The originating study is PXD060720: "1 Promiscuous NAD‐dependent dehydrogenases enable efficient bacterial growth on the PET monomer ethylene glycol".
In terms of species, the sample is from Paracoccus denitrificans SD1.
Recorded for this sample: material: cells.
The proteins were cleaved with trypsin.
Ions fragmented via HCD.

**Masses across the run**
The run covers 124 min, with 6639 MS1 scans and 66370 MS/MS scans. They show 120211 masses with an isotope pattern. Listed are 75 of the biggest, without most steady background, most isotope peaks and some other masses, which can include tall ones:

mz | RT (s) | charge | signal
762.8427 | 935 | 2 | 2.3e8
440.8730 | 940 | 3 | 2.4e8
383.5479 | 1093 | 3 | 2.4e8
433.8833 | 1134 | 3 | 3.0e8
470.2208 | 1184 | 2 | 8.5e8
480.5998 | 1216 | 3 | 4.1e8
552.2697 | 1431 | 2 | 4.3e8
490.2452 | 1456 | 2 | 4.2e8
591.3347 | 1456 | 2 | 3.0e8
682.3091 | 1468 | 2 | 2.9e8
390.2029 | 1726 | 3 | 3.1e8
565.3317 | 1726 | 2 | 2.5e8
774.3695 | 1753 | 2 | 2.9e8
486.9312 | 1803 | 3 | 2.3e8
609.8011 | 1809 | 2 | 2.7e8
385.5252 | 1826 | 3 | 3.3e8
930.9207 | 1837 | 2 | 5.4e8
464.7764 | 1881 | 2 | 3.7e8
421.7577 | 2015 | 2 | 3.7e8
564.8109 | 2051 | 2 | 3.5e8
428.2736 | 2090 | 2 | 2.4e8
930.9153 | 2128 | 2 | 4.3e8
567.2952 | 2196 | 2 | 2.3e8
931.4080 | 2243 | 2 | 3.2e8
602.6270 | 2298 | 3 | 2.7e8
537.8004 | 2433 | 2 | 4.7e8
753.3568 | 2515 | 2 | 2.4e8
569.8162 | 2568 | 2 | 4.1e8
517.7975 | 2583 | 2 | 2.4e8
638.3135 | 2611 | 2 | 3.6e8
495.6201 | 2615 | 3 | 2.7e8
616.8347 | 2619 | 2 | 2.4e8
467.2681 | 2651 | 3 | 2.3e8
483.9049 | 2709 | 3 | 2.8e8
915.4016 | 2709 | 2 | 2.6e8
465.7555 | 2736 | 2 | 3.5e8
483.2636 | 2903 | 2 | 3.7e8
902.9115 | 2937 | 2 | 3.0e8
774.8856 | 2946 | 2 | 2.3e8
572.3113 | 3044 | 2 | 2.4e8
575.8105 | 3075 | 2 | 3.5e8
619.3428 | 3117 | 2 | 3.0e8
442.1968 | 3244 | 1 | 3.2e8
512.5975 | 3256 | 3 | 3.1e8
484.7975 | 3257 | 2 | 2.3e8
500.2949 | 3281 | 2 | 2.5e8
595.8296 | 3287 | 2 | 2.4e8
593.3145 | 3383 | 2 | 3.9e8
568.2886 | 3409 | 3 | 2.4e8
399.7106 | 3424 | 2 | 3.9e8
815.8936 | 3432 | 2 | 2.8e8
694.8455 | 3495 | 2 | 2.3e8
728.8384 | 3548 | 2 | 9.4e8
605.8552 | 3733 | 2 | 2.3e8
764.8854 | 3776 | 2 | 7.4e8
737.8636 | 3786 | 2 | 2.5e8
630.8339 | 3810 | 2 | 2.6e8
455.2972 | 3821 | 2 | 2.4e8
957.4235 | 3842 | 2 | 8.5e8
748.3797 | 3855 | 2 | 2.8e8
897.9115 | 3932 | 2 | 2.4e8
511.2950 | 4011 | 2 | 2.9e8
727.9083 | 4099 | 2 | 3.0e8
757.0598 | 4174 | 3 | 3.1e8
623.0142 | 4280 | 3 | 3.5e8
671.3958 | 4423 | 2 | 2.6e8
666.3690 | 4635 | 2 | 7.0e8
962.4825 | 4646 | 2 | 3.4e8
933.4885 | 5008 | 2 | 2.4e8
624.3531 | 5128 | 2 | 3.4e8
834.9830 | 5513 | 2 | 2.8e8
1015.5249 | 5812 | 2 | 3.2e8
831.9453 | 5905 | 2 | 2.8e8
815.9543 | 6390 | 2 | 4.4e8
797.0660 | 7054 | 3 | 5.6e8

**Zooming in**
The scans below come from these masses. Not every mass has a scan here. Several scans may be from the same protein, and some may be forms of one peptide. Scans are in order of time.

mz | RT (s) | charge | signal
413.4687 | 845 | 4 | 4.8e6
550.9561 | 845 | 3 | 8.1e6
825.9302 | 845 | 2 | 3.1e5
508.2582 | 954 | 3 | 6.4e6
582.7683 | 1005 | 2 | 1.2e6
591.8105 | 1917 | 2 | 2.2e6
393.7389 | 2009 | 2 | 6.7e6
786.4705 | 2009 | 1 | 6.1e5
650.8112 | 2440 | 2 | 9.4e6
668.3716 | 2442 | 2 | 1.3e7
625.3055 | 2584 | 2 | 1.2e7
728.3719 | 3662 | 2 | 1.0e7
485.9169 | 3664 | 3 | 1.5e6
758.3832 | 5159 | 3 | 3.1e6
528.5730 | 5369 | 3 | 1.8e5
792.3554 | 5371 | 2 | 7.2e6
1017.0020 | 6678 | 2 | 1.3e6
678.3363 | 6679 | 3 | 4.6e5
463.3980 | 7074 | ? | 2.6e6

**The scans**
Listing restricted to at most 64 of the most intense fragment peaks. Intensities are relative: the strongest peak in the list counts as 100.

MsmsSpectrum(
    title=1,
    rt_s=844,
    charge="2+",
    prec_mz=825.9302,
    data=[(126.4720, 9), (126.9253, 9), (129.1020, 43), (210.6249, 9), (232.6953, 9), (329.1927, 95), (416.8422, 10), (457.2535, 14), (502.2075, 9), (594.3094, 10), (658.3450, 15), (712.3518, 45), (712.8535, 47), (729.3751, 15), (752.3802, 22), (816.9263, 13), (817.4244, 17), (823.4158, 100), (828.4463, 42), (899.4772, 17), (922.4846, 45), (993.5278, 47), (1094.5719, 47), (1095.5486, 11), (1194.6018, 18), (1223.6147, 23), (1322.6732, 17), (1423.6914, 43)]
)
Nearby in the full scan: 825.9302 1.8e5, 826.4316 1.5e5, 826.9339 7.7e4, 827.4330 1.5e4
Shortlist: {"KVAEETAVASAHQPGR": 0.99}
From: aldehyde dehydrogenase (NAD(+)) (Pden_2755, A1B5P5)
Matched peaks:
  329.1927 y(3)
  457.2535 y(4)
  594.3094 y(5)
  752.3802 y(7)
  823.4158 y(8)
  922.4846 y(9)
  993.5278 y(10)
  1094.5719 y(11)
  1223.6147 y(12)
  1423.6914 y(14)
  712.3518 y(14) 2+
  658.3450 b(6)
  729.3751 b(7)
  828.4463 b(8)
  899.4772 b(9)
  1194.6018 b(12)
  1322.6732 b(13)
  816.9263 prec-H2O 2+
  817.4244 prec-NH3 2+
  712.8535 y(14) 2+ isotope

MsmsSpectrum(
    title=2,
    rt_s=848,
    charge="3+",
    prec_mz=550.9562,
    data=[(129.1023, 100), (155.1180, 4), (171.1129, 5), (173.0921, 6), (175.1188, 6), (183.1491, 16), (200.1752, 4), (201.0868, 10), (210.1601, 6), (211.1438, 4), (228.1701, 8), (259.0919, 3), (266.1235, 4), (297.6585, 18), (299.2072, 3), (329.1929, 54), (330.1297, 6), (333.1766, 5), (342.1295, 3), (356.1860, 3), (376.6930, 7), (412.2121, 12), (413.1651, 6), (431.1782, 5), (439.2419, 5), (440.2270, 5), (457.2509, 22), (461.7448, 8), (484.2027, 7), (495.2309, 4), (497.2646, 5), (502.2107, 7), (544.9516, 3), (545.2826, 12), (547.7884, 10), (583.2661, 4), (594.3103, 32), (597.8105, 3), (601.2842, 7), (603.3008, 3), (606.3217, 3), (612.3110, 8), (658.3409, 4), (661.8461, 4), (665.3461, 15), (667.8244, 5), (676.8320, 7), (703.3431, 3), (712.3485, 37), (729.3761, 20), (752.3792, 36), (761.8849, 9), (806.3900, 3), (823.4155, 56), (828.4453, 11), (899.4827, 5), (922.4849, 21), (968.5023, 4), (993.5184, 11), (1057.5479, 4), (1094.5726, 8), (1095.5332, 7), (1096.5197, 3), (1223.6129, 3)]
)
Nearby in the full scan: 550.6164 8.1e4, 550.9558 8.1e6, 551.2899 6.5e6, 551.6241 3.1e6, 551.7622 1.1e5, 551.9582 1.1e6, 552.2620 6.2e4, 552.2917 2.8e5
The same neutral mass as scan 1, at another charge and at about the same time. The peaks in common include that scan's y(5), y(7), y(8), y(9), y(10), y(11), y(12) and y(14) 2+.
Shortlist: {"KVAEETAVASAHQPGR": 0.99}
From: aldehyde dehydrogenase (NAD(+)) (Pden_2755, A1B5P5)
Matched peaks:
  175.1188 y(1)
  329.1929 y(3)
  457.2509 y(4)
  594.3103 y(5)
  297.6585 y(5) 2+
  665.3461 y(6)
  333.1766 y(6) 2+
  752.3792 y(7)
  376.6930 y(7) 2+
  823.4155 y(8)
  412.2121 y(8) 2+
  922.4849 y(9)
  461.7448 y(9) 2+
  993.5184 y(10)
  497.2646 y(10) 2+
  1094.5726 y(11)
  547.7884 y(11) 2+
  1223.6129 y(12)
  612.3110 y(12) 2+
  676.8320 y(13) 2+
  712.3485 y(14) 2+
  761.8849 y(15) 2+
  228.1701 b(2)
  299.2072 b(3)
  658.3409 b(6)
  729.3761 b(7)
  828.4453 b(8)
  899.4827 b(9)
  1057.5479 b(11)
  597.8105 b(12) 2+
  439.2419 y(4)-H2O
  440.2270 y(4)-NH3
  806.3900 y(8)-NH3
  603.3008 y(12)-H2O 2+
  667.8244 y(13)-H2O 2+
  703.3431 y(14)-H2O 2+
  210.1601 b(2)-H2O
  211.1438 b(2)-NH3
  356.1860 b(7)-H2O 2+
  968.5023 b(10)-H2O
  200.1752 a(2)
  544.9516 prec-H2O 3+
  545.2826 prec-NH3 3+
  171.1129 internal-VA
  173.0921 internal-TA
  201.0868 internal-AE
  259.0919 internal-EE
  266.1235 internal-HQ
  330.1297 internal-AEE
  431.1782 internal-AEET

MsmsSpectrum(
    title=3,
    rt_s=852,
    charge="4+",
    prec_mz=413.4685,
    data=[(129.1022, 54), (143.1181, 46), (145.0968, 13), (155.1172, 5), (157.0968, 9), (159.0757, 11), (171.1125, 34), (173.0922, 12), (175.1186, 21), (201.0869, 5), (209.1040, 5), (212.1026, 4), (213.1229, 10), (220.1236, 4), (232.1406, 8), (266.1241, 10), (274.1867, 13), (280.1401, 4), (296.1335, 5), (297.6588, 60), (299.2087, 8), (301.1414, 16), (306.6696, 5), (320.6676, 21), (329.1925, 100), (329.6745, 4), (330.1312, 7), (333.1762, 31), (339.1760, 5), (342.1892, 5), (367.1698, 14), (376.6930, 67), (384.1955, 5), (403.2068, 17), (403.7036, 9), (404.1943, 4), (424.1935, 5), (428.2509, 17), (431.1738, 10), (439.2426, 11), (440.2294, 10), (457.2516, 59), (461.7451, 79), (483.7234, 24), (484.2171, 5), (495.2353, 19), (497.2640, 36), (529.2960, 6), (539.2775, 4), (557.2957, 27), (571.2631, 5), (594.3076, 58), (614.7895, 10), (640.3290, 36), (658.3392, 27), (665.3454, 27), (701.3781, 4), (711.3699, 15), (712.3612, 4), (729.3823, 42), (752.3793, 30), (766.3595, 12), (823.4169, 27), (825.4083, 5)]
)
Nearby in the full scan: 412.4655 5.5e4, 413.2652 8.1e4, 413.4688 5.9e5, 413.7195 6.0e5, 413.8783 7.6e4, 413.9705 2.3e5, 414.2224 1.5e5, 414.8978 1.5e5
Same neutral mass as scan 1, in a different charge state and at about the same time. Shared peaks include that scan's b(6), b(7), y(3), y(4), y(5), y(7) and y(8).
Shortlist: {"KVAEETAVASAHQPGR": 0.99}
From: aldehyde dehydrogenase (NAD(+)) (Pden_2755, A1B5P5)
Matched peaks:
  175.1186 y(1)
  232.1406 y(2)
  329.1925 y(3)
  457.2516 y(4)
  594.3076 y(5)
  297.6588 y(5) 2+
  665.3454 y(6)
  333.1762 y(6) 2+
  752.3793 y(7)
  376.6930 y(7) 2+
  823.4169 y(8)
  461.7451 y(9) 2+
  497.2640 y(10) 2+
  299.2087 b(3)
  428.2509 b(4)
  557.2957 b(5)
  658.3392 b(6)
  329.6745 b(6) 2+
  729.3823 b(7)
  439.2426 y(4)-H2O
  440.2294 y(4)-NH3
  403.2068 y(8)-H2O 2+
  403.7036 y(8)-NH3 2+
  539.2775 b(5)-H2O
  640.3290 b(6)-H2O
  320.6676 b(6)-H2O 2+
  711.3699 b(7)-H2O
  529.2960 a(5)
  701.3781 a(7)
  143.1181 internal-VA-CO
  145.0968 internal-TA-CO
  159.0757 internal-AS
  171.1125 internal-VA
  173.0922 internal-TA
  201.0869 internal-AE
  209.1040 internal-AH
  266.1241 internal-HQ
  296.1335 internal-SAH
  330.1312 internal-AEE
  367.1698 internal-ASAH
  424.1935 internal-SAHQ
  431.1738 internal-AEET

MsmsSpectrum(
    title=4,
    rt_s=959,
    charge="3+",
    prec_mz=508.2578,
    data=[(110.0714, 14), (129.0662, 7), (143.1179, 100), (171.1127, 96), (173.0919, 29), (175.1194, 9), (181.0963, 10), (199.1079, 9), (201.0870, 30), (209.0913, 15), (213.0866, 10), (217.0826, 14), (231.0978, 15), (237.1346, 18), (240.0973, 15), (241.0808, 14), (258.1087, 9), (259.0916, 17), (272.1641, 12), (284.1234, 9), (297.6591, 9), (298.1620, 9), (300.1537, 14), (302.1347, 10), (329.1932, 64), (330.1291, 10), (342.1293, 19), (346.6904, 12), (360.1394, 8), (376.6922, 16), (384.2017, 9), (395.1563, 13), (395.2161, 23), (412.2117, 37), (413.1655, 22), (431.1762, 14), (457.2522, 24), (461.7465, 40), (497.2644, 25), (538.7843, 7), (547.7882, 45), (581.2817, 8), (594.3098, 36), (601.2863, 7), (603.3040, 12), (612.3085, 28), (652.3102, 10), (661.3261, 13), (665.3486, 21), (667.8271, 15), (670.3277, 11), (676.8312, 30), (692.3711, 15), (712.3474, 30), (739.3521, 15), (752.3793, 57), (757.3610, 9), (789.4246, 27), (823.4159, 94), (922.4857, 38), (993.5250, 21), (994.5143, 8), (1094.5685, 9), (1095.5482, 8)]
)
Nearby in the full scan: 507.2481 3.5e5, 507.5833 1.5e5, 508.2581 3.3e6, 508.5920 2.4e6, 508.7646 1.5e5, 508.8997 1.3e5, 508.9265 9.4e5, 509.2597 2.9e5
Against scan 3, the neutral mass is about 128.09 Da lighter. Shared peaks include that scan's y(5), y(5) 2+, y(6), y(7), y(7) 2+, y(8), y(9) 2+ and y(10) 2+. Shifted by that mass: that scan's b(3) to 171.1127 (b(2) here), b(4) to 300.1537 (b(3) here), b(7) to 601.2863 (b(6) here).
Shortlist: {"VAEETAVASAHQPGR": 0.99}
From: aldehyde dehydrogenase (NAD(+)) (Pden_2755, A1B5P5)
Matched peaks:
  175.1194 y(1)
  329.1932 y(3)
  457.2522 y(4)
  594.3098 y(5)
  297.6591 y(5) 2+
  665.3486 y(6)
  752.3793 y(7)
  376.6922 y(7) 2+
  823.4159 y(8)
  412.2117 y(8) 2+
  922.4857 y(9)
  461.7465 y(9) 2+
  993.5250 y(10)
  497.2644 y(10) 2+
  1094.5685 y(11)
  547.7882 y(11) 2+
  612.3085 y(12) 2+
  676.8312 y(13) 2+
  712.3474 y(14) 2+
  171.1127 b(2)
  300.1537 b(3)
  601.2863 b(6)
  538.7843 y(11)-H2O 2+
  603.3040 y(12)-H2O 2+
  667.8271 y(13)-H2O 2+
  143.1179 a(2)
  173.0919 internal-TA
  201.0870 internal-AE
  213.0866 internal-ET-H2O
  231.0978 internal-ET
  241.0808 internal-EE-H2O
  259.0916 internal-EE
  284.1234 internal-ETA-H2O
  302.1347 internal-ETA
  330.1291 internal-AEE
  342.1293 internal-EET-H2O
  360.1394 internal-EET
  431.1762 internal-AEET
  110.0714 H immonium

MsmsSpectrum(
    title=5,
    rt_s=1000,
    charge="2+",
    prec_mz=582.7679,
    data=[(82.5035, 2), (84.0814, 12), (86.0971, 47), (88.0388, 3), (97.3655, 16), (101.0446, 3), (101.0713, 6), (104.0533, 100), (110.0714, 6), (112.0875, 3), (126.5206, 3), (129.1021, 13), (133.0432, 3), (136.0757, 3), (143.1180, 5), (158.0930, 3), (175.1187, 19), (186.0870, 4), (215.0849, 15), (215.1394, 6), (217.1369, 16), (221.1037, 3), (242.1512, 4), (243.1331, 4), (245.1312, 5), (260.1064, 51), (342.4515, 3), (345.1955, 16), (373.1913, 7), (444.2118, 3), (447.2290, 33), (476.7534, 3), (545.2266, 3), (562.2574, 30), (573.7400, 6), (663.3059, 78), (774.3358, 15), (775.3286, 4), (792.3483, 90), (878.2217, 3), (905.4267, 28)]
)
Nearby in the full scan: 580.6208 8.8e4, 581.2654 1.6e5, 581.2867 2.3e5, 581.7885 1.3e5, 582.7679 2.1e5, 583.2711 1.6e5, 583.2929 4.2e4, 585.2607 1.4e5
Shortlist: {"AGMIETN(deam)GQSR": 0.99}
From: aldehyde dehydrogenase (NAD(+)) (Pden_2755, A1B5P5)
Matched peaks:
  175.1187 y(1)
  447.2290 y(4)
  562.2574 y(5)
  663.3059 y(6)
  792.3483 y(7)
  905.4267 y(8)
  260.1064 b(3)
  373.1913 b(4)
  775.3286 b(8)
  158.0930 y(1)-NH3
  545.2266 y(5)-NH3
  774.3358 y(7)-H2O
  444.2118 y(8)-H2O 2+
  101.0713 a(2)
  345.1955 a(4)
  186.0870 internal-GQ
  215.1394 internal-IE-CO
  217.1369 internal-MI-CO
  243.1331 internal-IE
  245.1312 internal-MI
  86.0971 L/I immonium
  104.0533 M immonium
  112.0875 R-NH3 immonium

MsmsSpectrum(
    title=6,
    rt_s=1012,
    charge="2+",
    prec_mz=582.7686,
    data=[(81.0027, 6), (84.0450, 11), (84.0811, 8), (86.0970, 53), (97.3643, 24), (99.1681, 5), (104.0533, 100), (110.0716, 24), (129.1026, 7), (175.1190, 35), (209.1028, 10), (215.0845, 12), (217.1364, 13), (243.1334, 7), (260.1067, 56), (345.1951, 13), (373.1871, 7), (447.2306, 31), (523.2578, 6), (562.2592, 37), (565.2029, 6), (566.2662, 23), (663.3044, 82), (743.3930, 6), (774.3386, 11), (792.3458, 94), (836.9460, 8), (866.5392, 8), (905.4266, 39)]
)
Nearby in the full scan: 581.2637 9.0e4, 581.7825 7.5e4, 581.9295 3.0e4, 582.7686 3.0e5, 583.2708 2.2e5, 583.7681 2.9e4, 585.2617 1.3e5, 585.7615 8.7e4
Same precursor as scan 5 and at about the same time. The peaks in common include that scan's b(3), b(4), y(1), y(4), y(5), y(6), y(7) and y(8).
Shortlist: {"AGMIETN(deam)GQSR": 0.99}
From: aldehyde dehydrogenase (NAD(+)) (Pden_2755, A1B5P5)
Matched peaks:
  175.1190 y(1)
  447.2306 y(4)
  562.2592 y(5)
  663.3044 y(6)
  792.3458 y(7)
  905.4266 y(8)
  260.1067 b(3)
  373.1871 b(4)
  774.3386 y(7)-H2O
  345.1951 a(4)
  243.1334 internal-IE
  84.0450 E-H2O immonium
  86.0970 L/I immonium
  104.0533 M immonium

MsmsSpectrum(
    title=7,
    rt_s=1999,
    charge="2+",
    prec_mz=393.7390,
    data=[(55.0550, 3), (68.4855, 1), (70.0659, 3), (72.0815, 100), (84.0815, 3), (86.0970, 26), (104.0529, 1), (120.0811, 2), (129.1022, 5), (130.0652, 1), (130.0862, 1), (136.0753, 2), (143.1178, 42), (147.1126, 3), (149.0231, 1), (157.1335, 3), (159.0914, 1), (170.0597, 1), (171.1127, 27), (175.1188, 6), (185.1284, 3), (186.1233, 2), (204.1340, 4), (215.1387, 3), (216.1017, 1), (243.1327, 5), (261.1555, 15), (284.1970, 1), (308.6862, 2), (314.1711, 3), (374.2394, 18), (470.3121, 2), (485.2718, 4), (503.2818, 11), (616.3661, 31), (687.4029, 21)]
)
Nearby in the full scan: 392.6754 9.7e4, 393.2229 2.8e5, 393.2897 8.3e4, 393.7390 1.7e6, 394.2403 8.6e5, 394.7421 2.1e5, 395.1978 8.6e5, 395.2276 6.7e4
Shortlist: {"VALELGGK": 0.99}
From: aldehyde dehydrogenase (NAD(+)) (Pden_2755, A1B5P5)
Matched peaks:
  147.1126 y(1)
  204.1340 y(2)
  261.1555 y(3)
  374.2394 y(4)
  503.2818 y(5)
  616.3661 y(6)
  308.6862 y(6) 2+
  687.4029 y(7)
  171.1127 b(2)
  284.1970 b(3)
  129.1022 y(1)-H2O
  130.0862 y(1)-NH3
  186.1233 y(2)-H2O
  485.2718 y(5)-H2O
  143.1178 a(2)
  157.1335 internal-AL-CO
  185.1284 internal-AL
  215.1387 internal-LE-CO
  243.1327 internal-LE
  314.1711 internal-ALE
  72.0815 V immonium
  84.0815 K-NH3 immonium
  86.0970 L/I immonium

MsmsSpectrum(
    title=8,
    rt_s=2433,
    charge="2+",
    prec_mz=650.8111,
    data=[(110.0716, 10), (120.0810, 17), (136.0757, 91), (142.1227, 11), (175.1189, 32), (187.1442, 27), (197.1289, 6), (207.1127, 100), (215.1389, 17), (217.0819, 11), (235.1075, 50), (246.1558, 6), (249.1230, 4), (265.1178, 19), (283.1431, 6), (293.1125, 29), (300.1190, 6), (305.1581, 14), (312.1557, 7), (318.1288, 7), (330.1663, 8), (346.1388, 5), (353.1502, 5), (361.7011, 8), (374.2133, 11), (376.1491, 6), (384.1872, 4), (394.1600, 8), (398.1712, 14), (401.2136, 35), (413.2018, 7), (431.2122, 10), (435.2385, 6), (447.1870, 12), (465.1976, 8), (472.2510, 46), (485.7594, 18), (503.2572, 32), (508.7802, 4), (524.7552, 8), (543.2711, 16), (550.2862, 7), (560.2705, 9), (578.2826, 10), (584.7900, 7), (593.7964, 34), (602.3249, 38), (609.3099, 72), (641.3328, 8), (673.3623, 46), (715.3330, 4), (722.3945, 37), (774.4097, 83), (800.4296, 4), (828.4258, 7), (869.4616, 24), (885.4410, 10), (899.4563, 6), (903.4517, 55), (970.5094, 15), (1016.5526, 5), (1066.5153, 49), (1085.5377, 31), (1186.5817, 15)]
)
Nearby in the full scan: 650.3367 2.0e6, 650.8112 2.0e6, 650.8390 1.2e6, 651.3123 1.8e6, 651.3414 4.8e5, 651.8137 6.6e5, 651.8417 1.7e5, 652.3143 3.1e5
Shortlist: {"SFYETAVEQAR": 0.99}
From: aldehyde dehydrogenase (NAD(+)) (Pden_2755, A1B5P5)
Matched peaks:
  175.1189 y(1)
  246.1558 y(2)
  374.2133 y(3)
  503.2572 y(4)
  602.3249 y(5)
  673.3623 y(6)
  774.4097 y(7)
  903.4517 y(8)
  1066.5153 y(9)
  235.1075 b(2)
  398.1712 b(3)
  885.4410 y(8)-H2O
  524.7552 y(9)-H2O 2+
  207.1127 a(2)
  265.1178 internal-YE-CO
  293.1125 internal-YE
  376.1491 internal-YET-H2O
  394.1600 internal-YET
  465.1976 internal-YETA
  120.0810 F immonium
  136.0757 Y immonium

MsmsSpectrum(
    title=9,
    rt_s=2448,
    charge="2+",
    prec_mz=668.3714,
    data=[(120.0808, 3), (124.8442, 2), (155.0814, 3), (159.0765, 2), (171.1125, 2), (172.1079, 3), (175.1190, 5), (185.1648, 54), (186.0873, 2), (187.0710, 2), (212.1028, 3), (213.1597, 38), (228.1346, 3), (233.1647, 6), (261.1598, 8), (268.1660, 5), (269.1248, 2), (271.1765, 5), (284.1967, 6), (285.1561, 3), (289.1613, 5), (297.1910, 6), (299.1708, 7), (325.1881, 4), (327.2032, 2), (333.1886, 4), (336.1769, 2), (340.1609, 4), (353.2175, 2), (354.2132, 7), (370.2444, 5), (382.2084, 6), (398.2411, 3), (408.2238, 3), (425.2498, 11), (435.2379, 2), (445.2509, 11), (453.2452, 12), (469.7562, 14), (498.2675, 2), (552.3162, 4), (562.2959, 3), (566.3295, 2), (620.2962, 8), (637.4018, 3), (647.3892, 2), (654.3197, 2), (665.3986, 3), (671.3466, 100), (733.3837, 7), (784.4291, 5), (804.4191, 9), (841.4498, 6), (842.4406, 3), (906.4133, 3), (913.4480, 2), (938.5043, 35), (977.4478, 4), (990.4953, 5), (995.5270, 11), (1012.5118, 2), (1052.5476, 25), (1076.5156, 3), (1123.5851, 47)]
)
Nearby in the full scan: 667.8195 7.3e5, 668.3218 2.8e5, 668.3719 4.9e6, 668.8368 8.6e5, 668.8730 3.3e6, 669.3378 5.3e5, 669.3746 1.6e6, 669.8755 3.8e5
Shortlist: {"LVAGGPGLPEGVNR": 0.99}
From: aldehyde dehydrogenase (NAD(+)) (Pden_2755, A1B5P5)
Matched peaks:
  175.1190 y(1)
  289.1613 y(2)
  445.2509 y(4)
  671.3466 y(6)
  784.4291 y(7)
  841.4498 y(8)
  938.5043 y(9)
  469.7562 y(9) 2+
  995.5270 y(10)
  498.2675 y(10) 2+
  1052.5476 y(11)
  1123.5851 y(12)
  562.2959 y(12) 2+
  213.1597 b(2)
  284.1967 b(3)
  398.2411 b(5)
  552.3162 b(7)
  665.3986 b(8)
  654.3197 y(6)-NH3
  647.3892 b(8)-H2O
  185.1648 a(2)
  370.2444 a(5)
  637.4018 a(8)
  155.0814 internal-GP
  171.1125 internal-VA
  186.0873 internal-AGG
  212.1028 internal-GGP
  228.1346 internal-VAG
  268.1660 internal-PGL
  269.1248 internal-GGPG
  285.1561 internal-VAGG
  325.1881 internal-GPGL
Another precursor seems to contribute: GEGTWAIATDGTR (2+), giving b(2) 187.0710, y(3) 333.1886, y(6) 620.2962, y(7) 733.3837, y(8) 804.4191, y(9) 990.4953

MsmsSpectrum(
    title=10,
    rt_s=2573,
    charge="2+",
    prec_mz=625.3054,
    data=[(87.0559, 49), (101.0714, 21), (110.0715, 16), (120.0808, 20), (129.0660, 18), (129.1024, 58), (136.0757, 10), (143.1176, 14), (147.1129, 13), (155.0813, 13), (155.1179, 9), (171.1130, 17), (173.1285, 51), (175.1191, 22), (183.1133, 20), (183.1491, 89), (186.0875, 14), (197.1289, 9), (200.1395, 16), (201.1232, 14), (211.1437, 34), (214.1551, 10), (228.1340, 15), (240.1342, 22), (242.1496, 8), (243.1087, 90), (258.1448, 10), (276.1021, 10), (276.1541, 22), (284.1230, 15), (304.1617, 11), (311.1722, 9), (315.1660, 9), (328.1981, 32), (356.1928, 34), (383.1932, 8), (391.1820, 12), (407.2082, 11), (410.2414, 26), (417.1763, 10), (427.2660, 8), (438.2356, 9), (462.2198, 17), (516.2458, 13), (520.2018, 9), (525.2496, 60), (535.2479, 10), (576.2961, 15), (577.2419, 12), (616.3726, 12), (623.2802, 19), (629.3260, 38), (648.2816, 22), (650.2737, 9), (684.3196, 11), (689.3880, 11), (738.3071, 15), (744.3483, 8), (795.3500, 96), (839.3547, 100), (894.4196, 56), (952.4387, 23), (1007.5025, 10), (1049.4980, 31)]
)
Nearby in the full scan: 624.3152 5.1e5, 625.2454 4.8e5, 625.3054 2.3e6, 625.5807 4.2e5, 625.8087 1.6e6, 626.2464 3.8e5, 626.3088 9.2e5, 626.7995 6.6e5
Shortlist: {"GANLVFADADEK": 0.99}
From: aldehyde dehydrogenase (NAD(+)) (Pden_2755, A1B5P5)
Matched peaks:
  147.1129 y(1)
  276.1541 y(2)
  391.1820 y(3)
  462.2198 y(4)
  577.2419 y(5)
  648.2816 y(6)
  795.3500 y(7)
  894.4196 y(8)
  1007.5025 y(9)
  129.0660 b(2)
  243.1087 b(3)
  356.1928 b(4)
  129.1024 y(1)-H2O
  258.1448 y(2)-H2O
  438.2356 b(5)-NH3
  101.0714 a(2)
  328.1981 a(4)
  87.0559 N immonium
  120.0808 F immonium
Another precursor seems to contribute: SLPITDTDMTR (2+), giving y(1) 175.1191, b(2) 201.1232, y(3) 407.2082, y(5) 623.2802, y(6) 738.3071, y(7) 839.3547, y(8) 952.4387, y(9) 1049.4980

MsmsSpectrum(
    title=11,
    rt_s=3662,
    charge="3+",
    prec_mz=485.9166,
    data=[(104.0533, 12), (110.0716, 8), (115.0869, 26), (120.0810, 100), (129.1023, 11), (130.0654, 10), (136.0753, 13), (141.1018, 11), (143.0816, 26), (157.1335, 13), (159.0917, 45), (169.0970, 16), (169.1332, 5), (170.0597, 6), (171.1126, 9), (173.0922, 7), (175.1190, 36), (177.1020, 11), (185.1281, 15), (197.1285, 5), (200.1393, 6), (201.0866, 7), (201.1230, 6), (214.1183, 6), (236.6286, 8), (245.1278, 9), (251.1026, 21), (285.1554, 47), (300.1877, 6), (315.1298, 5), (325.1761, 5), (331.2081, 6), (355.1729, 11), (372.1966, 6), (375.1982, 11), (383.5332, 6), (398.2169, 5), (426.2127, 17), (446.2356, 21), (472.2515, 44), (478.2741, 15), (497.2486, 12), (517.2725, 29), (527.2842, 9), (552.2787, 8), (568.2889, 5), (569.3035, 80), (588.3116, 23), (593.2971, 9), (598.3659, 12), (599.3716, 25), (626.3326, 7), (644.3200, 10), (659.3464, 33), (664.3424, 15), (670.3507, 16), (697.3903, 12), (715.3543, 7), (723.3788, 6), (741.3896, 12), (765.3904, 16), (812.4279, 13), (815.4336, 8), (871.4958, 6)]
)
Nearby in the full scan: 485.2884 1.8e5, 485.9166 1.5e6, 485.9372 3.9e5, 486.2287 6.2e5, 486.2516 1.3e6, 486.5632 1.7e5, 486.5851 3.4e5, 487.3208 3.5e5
Shortlist: {"AAFPAWAATPPAER": 0.99}
From: aldehyde dehydrogenase (NAD(+)) (Pden_2755, A1B5P5)
Matched peaks:
  175.1190 y(1)
  375.1982 y(3)
  472.2515 y(4)
  236.6286 y(4) 2+
  569.3035 y(5)
  285.1554 y(5) 2+
  670.3507 y(6)
  741.3896 y(7)
  812.4279 y(8)
  143.0816 b(2)
  644.3200 b(6)
  715.3543 b(7)
  552.2787 y(5)-NH3
  723.3788 y(7)-H2O
  115.0869 a(2)
  141.1018 internal-PA-CO
  169.0970 internal-PA
  173.0922 internal-AT
  201.0866 internal-AE
  245.1278 internal-FP
  426.2127 internal-PAWA
  497.2486 internal-PAWAA
  120.0810 F immonium
  159.0917 W immonium
Another precursor seems to contribute: DYAENVTADFGVR (3+), giving y(3) 331.2081, y(4) 478.2741, y(6) 664.3424, y(7) 765.3904

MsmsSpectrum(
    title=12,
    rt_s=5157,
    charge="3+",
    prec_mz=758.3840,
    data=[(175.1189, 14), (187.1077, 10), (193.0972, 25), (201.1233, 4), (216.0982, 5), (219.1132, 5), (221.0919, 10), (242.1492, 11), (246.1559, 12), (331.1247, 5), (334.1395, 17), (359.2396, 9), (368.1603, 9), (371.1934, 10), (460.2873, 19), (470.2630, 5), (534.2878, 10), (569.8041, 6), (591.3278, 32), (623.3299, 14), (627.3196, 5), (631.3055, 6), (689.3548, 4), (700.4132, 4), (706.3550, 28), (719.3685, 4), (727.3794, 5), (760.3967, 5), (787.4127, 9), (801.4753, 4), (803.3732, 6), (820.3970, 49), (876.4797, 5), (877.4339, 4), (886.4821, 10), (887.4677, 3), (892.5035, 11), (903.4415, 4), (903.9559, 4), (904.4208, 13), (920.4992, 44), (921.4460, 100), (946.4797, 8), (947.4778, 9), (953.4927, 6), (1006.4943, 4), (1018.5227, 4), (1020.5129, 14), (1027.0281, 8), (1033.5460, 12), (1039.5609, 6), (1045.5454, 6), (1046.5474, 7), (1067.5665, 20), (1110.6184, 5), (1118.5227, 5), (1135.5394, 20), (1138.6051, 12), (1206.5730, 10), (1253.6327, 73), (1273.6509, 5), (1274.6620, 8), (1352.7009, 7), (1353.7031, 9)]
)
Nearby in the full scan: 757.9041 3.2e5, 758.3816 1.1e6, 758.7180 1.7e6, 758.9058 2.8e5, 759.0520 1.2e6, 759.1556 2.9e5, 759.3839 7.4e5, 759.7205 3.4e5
Shortlist: {"GYFVRPTVFADVTNDMTIAR": 0.99}
From: aldehyde dehydrogenase (NAD(+)) (Pden_2755, A1B5P5)
Matched peaks:
  175.1189 y(1)
  246.1559 y(2)
  359.2396 y(3)
  460.2873 y(4)
  591.3278 y(5)
  706.3550 y(6)
  820.3970 y(7)
  921.4460 y(8)
  1020.5129 y(9)
  1135.5394 y(10)
  1206.5730 y(11)
  903.9559 y(16) 2+
  953.4927 y(17) 2+
  1027.0281 y(18) 2+
  221.0919 b(2)
  368.1603 b(3)
  623.3299 b(5)
  920.4992 b(8)
  1067.5665 b(9)
  534.2878 b(9) 2+
  1138.6051 b(10)
  569.8041 b(10) 2+
  1253.6327 b(11)
  627.3196 b(11) 2+
  1352.7009 b(12)
  727.3794 b(13) 2+
  803.3732 y(7)-NH3
  903.4415 y(8)-H2O
  904.4208 y(8)-NH3
  1118.5227 y(10)-NH3
  1018.5227 y(18)-NH3 2+
  193.0972 a(2)
  892.5035 a(8)
  201.1233 internal-TV
  216.0982 internal-TN
  219.1132 internal-FA
  331.1247 internal-TND
  334.1395 internal-FAD
  631.3055 internal-PTVFAD
  1353.7031 b(12) isotope
Another precursor seems to contribute: LQEVVWAWDQIK (2+), giving b(2) 242.1492, b(3) 371.1934, b(4) 470.2630, y(6) 760.3967, y(7) 946.4797, y(8) 1045.5454, y(10) 1273.6509

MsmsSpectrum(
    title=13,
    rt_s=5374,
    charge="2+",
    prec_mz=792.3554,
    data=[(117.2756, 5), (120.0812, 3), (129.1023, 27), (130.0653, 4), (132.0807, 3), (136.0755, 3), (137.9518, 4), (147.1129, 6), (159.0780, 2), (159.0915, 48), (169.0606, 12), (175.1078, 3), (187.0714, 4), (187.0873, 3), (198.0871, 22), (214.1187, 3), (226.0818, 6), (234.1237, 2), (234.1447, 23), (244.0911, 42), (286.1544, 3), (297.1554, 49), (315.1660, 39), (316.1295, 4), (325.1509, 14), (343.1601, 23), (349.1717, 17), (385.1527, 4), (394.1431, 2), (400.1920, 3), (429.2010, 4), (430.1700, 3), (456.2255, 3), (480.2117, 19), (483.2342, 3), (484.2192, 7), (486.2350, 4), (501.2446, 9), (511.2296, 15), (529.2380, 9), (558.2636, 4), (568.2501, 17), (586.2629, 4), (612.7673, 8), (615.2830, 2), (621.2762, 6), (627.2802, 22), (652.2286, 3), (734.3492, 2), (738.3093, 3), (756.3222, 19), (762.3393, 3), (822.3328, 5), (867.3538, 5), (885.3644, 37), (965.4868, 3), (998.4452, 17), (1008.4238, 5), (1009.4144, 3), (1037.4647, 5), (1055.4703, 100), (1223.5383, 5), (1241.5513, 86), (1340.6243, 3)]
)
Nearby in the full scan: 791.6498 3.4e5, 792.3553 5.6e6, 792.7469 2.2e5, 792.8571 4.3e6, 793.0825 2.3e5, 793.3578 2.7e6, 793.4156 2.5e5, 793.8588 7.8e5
Shortlist: {"EGGVWGLEEFMDSK": 0.90, "EGGVWGIEEFMDSK": 0.05}
The I/L forms fit the peaks equally well.
From: aldehyde dehydrogenase (NAD(+)) (Pden_2755, A1B5P5)
Matched peaks (best match):
  147.1129 y(1)
  234.1447 y(2)
  349.1717 y(3)
  480.2117 y(4)
  627.2802 y(5)
  756.3222 y(6)
  885.3644 y(7)
  998.4452 y(8)
  1055.4703 y(9)
  1241.5513 y(10)
  621.2762 y(10) 2+
  1340.6243 y(11)
  187.0714 b(2)
  244.0911 b(3)
  343.1601 b(4)
  529.2380 b(5)
  586.2629 b(6)
  129.1023 y(1)-H2O
  738.3093 y(6)-H2O
  867.3538 y(7)-H2O
  1037.4647 y(9)-H2O
  1223.5383 y(10)-H2O
  612.7673 y(10)-NH3 2+
  169.0606 b(2)-H2O
  226.0818 b(3)-H2O
  325.1509 b(4)-H2O
  511.2296 b(5)-H2O
  568.2501 b(6)-H2O
  159.0780 a(2)
  315.1660 a(4)
  501.2446 a(5)
  558.2636 a(6)
  214.1187 internal-GGV
  286.1544 internal-VW
  394.1431 internal-FMD
  429.2010 internal-GLEE
  486.2350 internal-WGLE
  120.0812 F immonium
  159.0915 W immonium

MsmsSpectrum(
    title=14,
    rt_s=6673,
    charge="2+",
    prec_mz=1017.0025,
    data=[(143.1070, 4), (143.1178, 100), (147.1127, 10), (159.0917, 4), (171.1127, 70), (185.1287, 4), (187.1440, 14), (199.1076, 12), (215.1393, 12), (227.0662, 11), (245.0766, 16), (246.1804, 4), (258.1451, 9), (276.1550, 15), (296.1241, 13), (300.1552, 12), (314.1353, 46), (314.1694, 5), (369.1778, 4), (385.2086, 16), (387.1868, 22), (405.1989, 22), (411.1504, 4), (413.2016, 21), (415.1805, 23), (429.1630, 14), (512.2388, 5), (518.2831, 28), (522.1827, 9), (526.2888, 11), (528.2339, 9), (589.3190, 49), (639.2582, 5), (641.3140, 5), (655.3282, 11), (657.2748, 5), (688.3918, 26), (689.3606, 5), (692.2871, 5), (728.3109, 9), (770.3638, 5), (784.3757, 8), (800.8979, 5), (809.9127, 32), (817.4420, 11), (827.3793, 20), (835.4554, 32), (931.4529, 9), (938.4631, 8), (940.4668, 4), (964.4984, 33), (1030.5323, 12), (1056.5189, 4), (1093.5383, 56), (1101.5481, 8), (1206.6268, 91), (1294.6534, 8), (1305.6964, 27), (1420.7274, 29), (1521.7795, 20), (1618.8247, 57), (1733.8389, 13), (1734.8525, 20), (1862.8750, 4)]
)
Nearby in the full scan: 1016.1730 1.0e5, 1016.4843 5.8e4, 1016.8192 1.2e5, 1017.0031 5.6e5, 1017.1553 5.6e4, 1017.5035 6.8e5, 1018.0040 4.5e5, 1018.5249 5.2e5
Shortlist: {"GIEDPTDVLEEFVALEEK": 0.99}
From: TRAP dicarboxylate transporter-DctP subunit (Pden_3540, A1B7W6)
Matched peaks:
  147.1127 y(1)
  276.1550 y(2)
  405.1989 y(3)
  518.2831 y(4)
  589.3190 y(5)
  688.3918 y(6)
  835.4554 y(7)
  964.4984 y(8)
  1093.5383 y(9)
  1206.6268 y(10)
  1305.6964 y(11)
  1420.7274 y(12)
  1521.7795 y(13)
  1618.8247 y(14)
  809.9127 y(14) 2+
  1733.8389 y(15)
  1862.8750 y(16)
  171.1127 b(2)
  300.1552 b(3)
  415.1805 b(4)
  512.2388 b(5)
  728.3109 b(7)
  827.3793 b(8)
  940.4668 b(9)
  258.1451 y(2)-H2O
  387.1868 y(3)-H2O
  817.4420 y(7)-H2O
  143.1178 a(2)
  185.1287 internal-AL
  199.1076 internal-PT
  227.0662 internal-ED-H2O
  245.0766 internal-ED
  296.1241 internal-DPT-H2O
  314.1353 internal-DPT
  314.1694 internal-ALE
  413.2016 internal-PTDV
  429.1630 internal-DPTD
  526.2888 internal-PTDVL
  655.3282 internal-PTDVLE
  1734.8525 y(15) isotope

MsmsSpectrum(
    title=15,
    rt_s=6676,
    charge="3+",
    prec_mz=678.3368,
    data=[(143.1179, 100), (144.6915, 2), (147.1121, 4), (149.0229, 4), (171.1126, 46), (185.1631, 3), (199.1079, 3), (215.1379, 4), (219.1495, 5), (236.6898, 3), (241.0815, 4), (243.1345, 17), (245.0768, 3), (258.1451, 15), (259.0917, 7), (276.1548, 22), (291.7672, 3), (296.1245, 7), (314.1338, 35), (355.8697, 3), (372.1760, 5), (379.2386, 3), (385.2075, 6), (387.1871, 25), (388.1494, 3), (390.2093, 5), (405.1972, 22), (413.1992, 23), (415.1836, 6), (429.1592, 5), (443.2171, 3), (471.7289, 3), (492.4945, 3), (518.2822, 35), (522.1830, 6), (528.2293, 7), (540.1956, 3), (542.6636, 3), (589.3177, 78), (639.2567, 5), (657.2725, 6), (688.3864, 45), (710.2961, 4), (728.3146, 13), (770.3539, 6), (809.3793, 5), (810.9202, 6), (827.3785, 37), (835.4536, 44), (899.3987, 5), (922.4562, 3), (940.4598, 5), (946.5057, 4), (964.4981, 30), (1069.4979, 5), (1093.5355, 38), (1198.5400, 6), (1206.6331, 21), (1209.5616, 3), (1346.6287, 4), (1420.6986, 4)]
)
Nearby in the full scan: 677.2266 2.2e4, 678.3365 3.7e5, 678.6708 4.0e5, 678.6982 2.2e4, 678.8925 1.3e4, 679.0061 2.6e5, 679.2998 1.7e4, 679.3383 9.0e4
The same neutral mass as scan 14, in a different charge state and at about the same time. Shared peaks include scan 14's y(4), y(5), y(6), y(7), y(8), y(9), y(10) and y(12).
Shortlist: {"GIEDPTDVLEEFVALEEK": 0.99}
From: TRAP dicarboxylate transporter-DctP subunit (Pden_3540, A1B7W6)
Matched peaks:
  147.1121 y(1)
  276.1548 y(2)
  405.1972 y(3)
  518.2822 y(4)
  589.3177 y(5)
  688.3864 y(6)
  835.4536 y(7)
  964.4981 y(8)
  1093.5355 y(9)
  1206.6331 y(10)
  1420.6986 y(12)
  171.1126 b(2)
  415.1836 b(4)
  728.3146 b(7)
  827.3785 b(8)
  940.4598 b(9)
  1069.4979 b(10)
  1198.5400 b(11)
  258.1451 y(2)-H2O
  387.1871 y(3)-H2O
  710.2961 b(7)-H2O
  809.3793 b(8)-H2O
  922.4562 b(9)-H2O
  143.1179 a(2)
  199.1079 internal-PT
  215.1379 internal-IE-CO
  241.0815 internal-EE-H2O
  243.1345 internal-IE
  245.0768 internal-ED
  259.0917 internal-EE
  296.1245 internal-DPT-H2O
  314.1338 internal-DPT
  372.1760 internal-LEE
  413.1992 internal-PTDV
  429.1592 internal-DPTD

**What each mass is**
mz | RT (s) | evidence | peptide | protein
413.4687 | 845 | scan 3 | KVAEETAVASAHQPGR | aldehyde dehydrogenase (NAD(+)) (A1B5P5)
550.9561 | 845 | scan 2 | KVAEETAVASAHQPGR | aldehyde dehydrogenase (NAD(+)) (A1B5P5)
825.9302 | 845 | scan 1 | KVAEETAVASAHQPGR | aldehyde dehydrogenase (NAD(+)) (A1B5P5)
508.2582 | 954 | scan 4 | VAEETAVASAHQPGR | aldehyde dehydrogenase (NAD(+)) (A1B5P5)
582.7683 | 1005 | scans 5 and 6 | AGMIETN(deam)GQSR | aldehyde dehydrogenase (NAD(+)) (A1B5P5)
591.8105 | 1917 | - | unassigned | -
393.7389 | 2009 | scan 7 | VALELGGK | aldehyde dehydrogenase (NAD(+)) (A1B5P5)
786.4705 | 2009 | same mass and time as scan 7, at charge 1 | VALELGGK | aldehyde dehydrogenase (NAD(+)) (A1B5P5)
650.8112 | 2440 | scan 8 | SFYETAVEQAR | aldehyde dehydrogenase (NAD(+)) (A1B5P5)
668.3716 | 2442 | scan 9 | LVAGGPGLPEGVNR | aldehyde dehydrogenase (NAD(+)) (A1B5P5)
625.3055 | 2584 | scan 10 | GANLVFADADEK | aldehyde dehydrogenase (NAD(+)) (A1B5P5)
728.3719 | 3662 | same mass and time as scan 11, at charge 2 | AAFPAWAATPPAER | aldehyde dehydrogenase (NAD(+)) (A1B5P5)
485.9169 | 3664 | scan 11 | AAFPAWAATPPAER | aldehyde dehydrogenase (NAD(+)) (A1B5P5)
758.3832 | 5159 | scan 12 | GYFVRPTVFADVTNDMTIAR | aldehyde dehydrogenase (NAD(+)) (A1B5P5)
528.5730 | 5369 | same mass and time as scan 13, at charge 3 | EGGVWGLEEFMDSK | aldehyde dehydrogenase (NAD(+)) (A1B5P5)
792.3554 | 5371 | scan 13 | EGGVWGLEEFMDSK | aldehyde dehydrogenase (NAD(+)) (A1B5P5)
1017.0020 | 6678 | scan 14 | GIEDPTDVLEEFVALEEK | TRAP dicarboxylate transporter-DctP subunit (A1B7W6)
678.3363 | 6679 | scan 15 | GIEDPTDVLEEFVALEEK | TRAP dicarboxylate transporter-DctP subunit (A1B7W6)
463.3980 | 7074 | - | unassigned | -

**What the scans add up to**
- Scans 1, 2, 3, 4, 5, 6, 7, 8, 9, 10, 11, 12 and 13: 10 peptides of aldehyde dehydrogenase (NAD(+)) (Pden_2755, A1B5P5). These scans cover residues 56-69, 249-268, 296-322, 350-383, 434-444 and 461-474 of its 483 residues.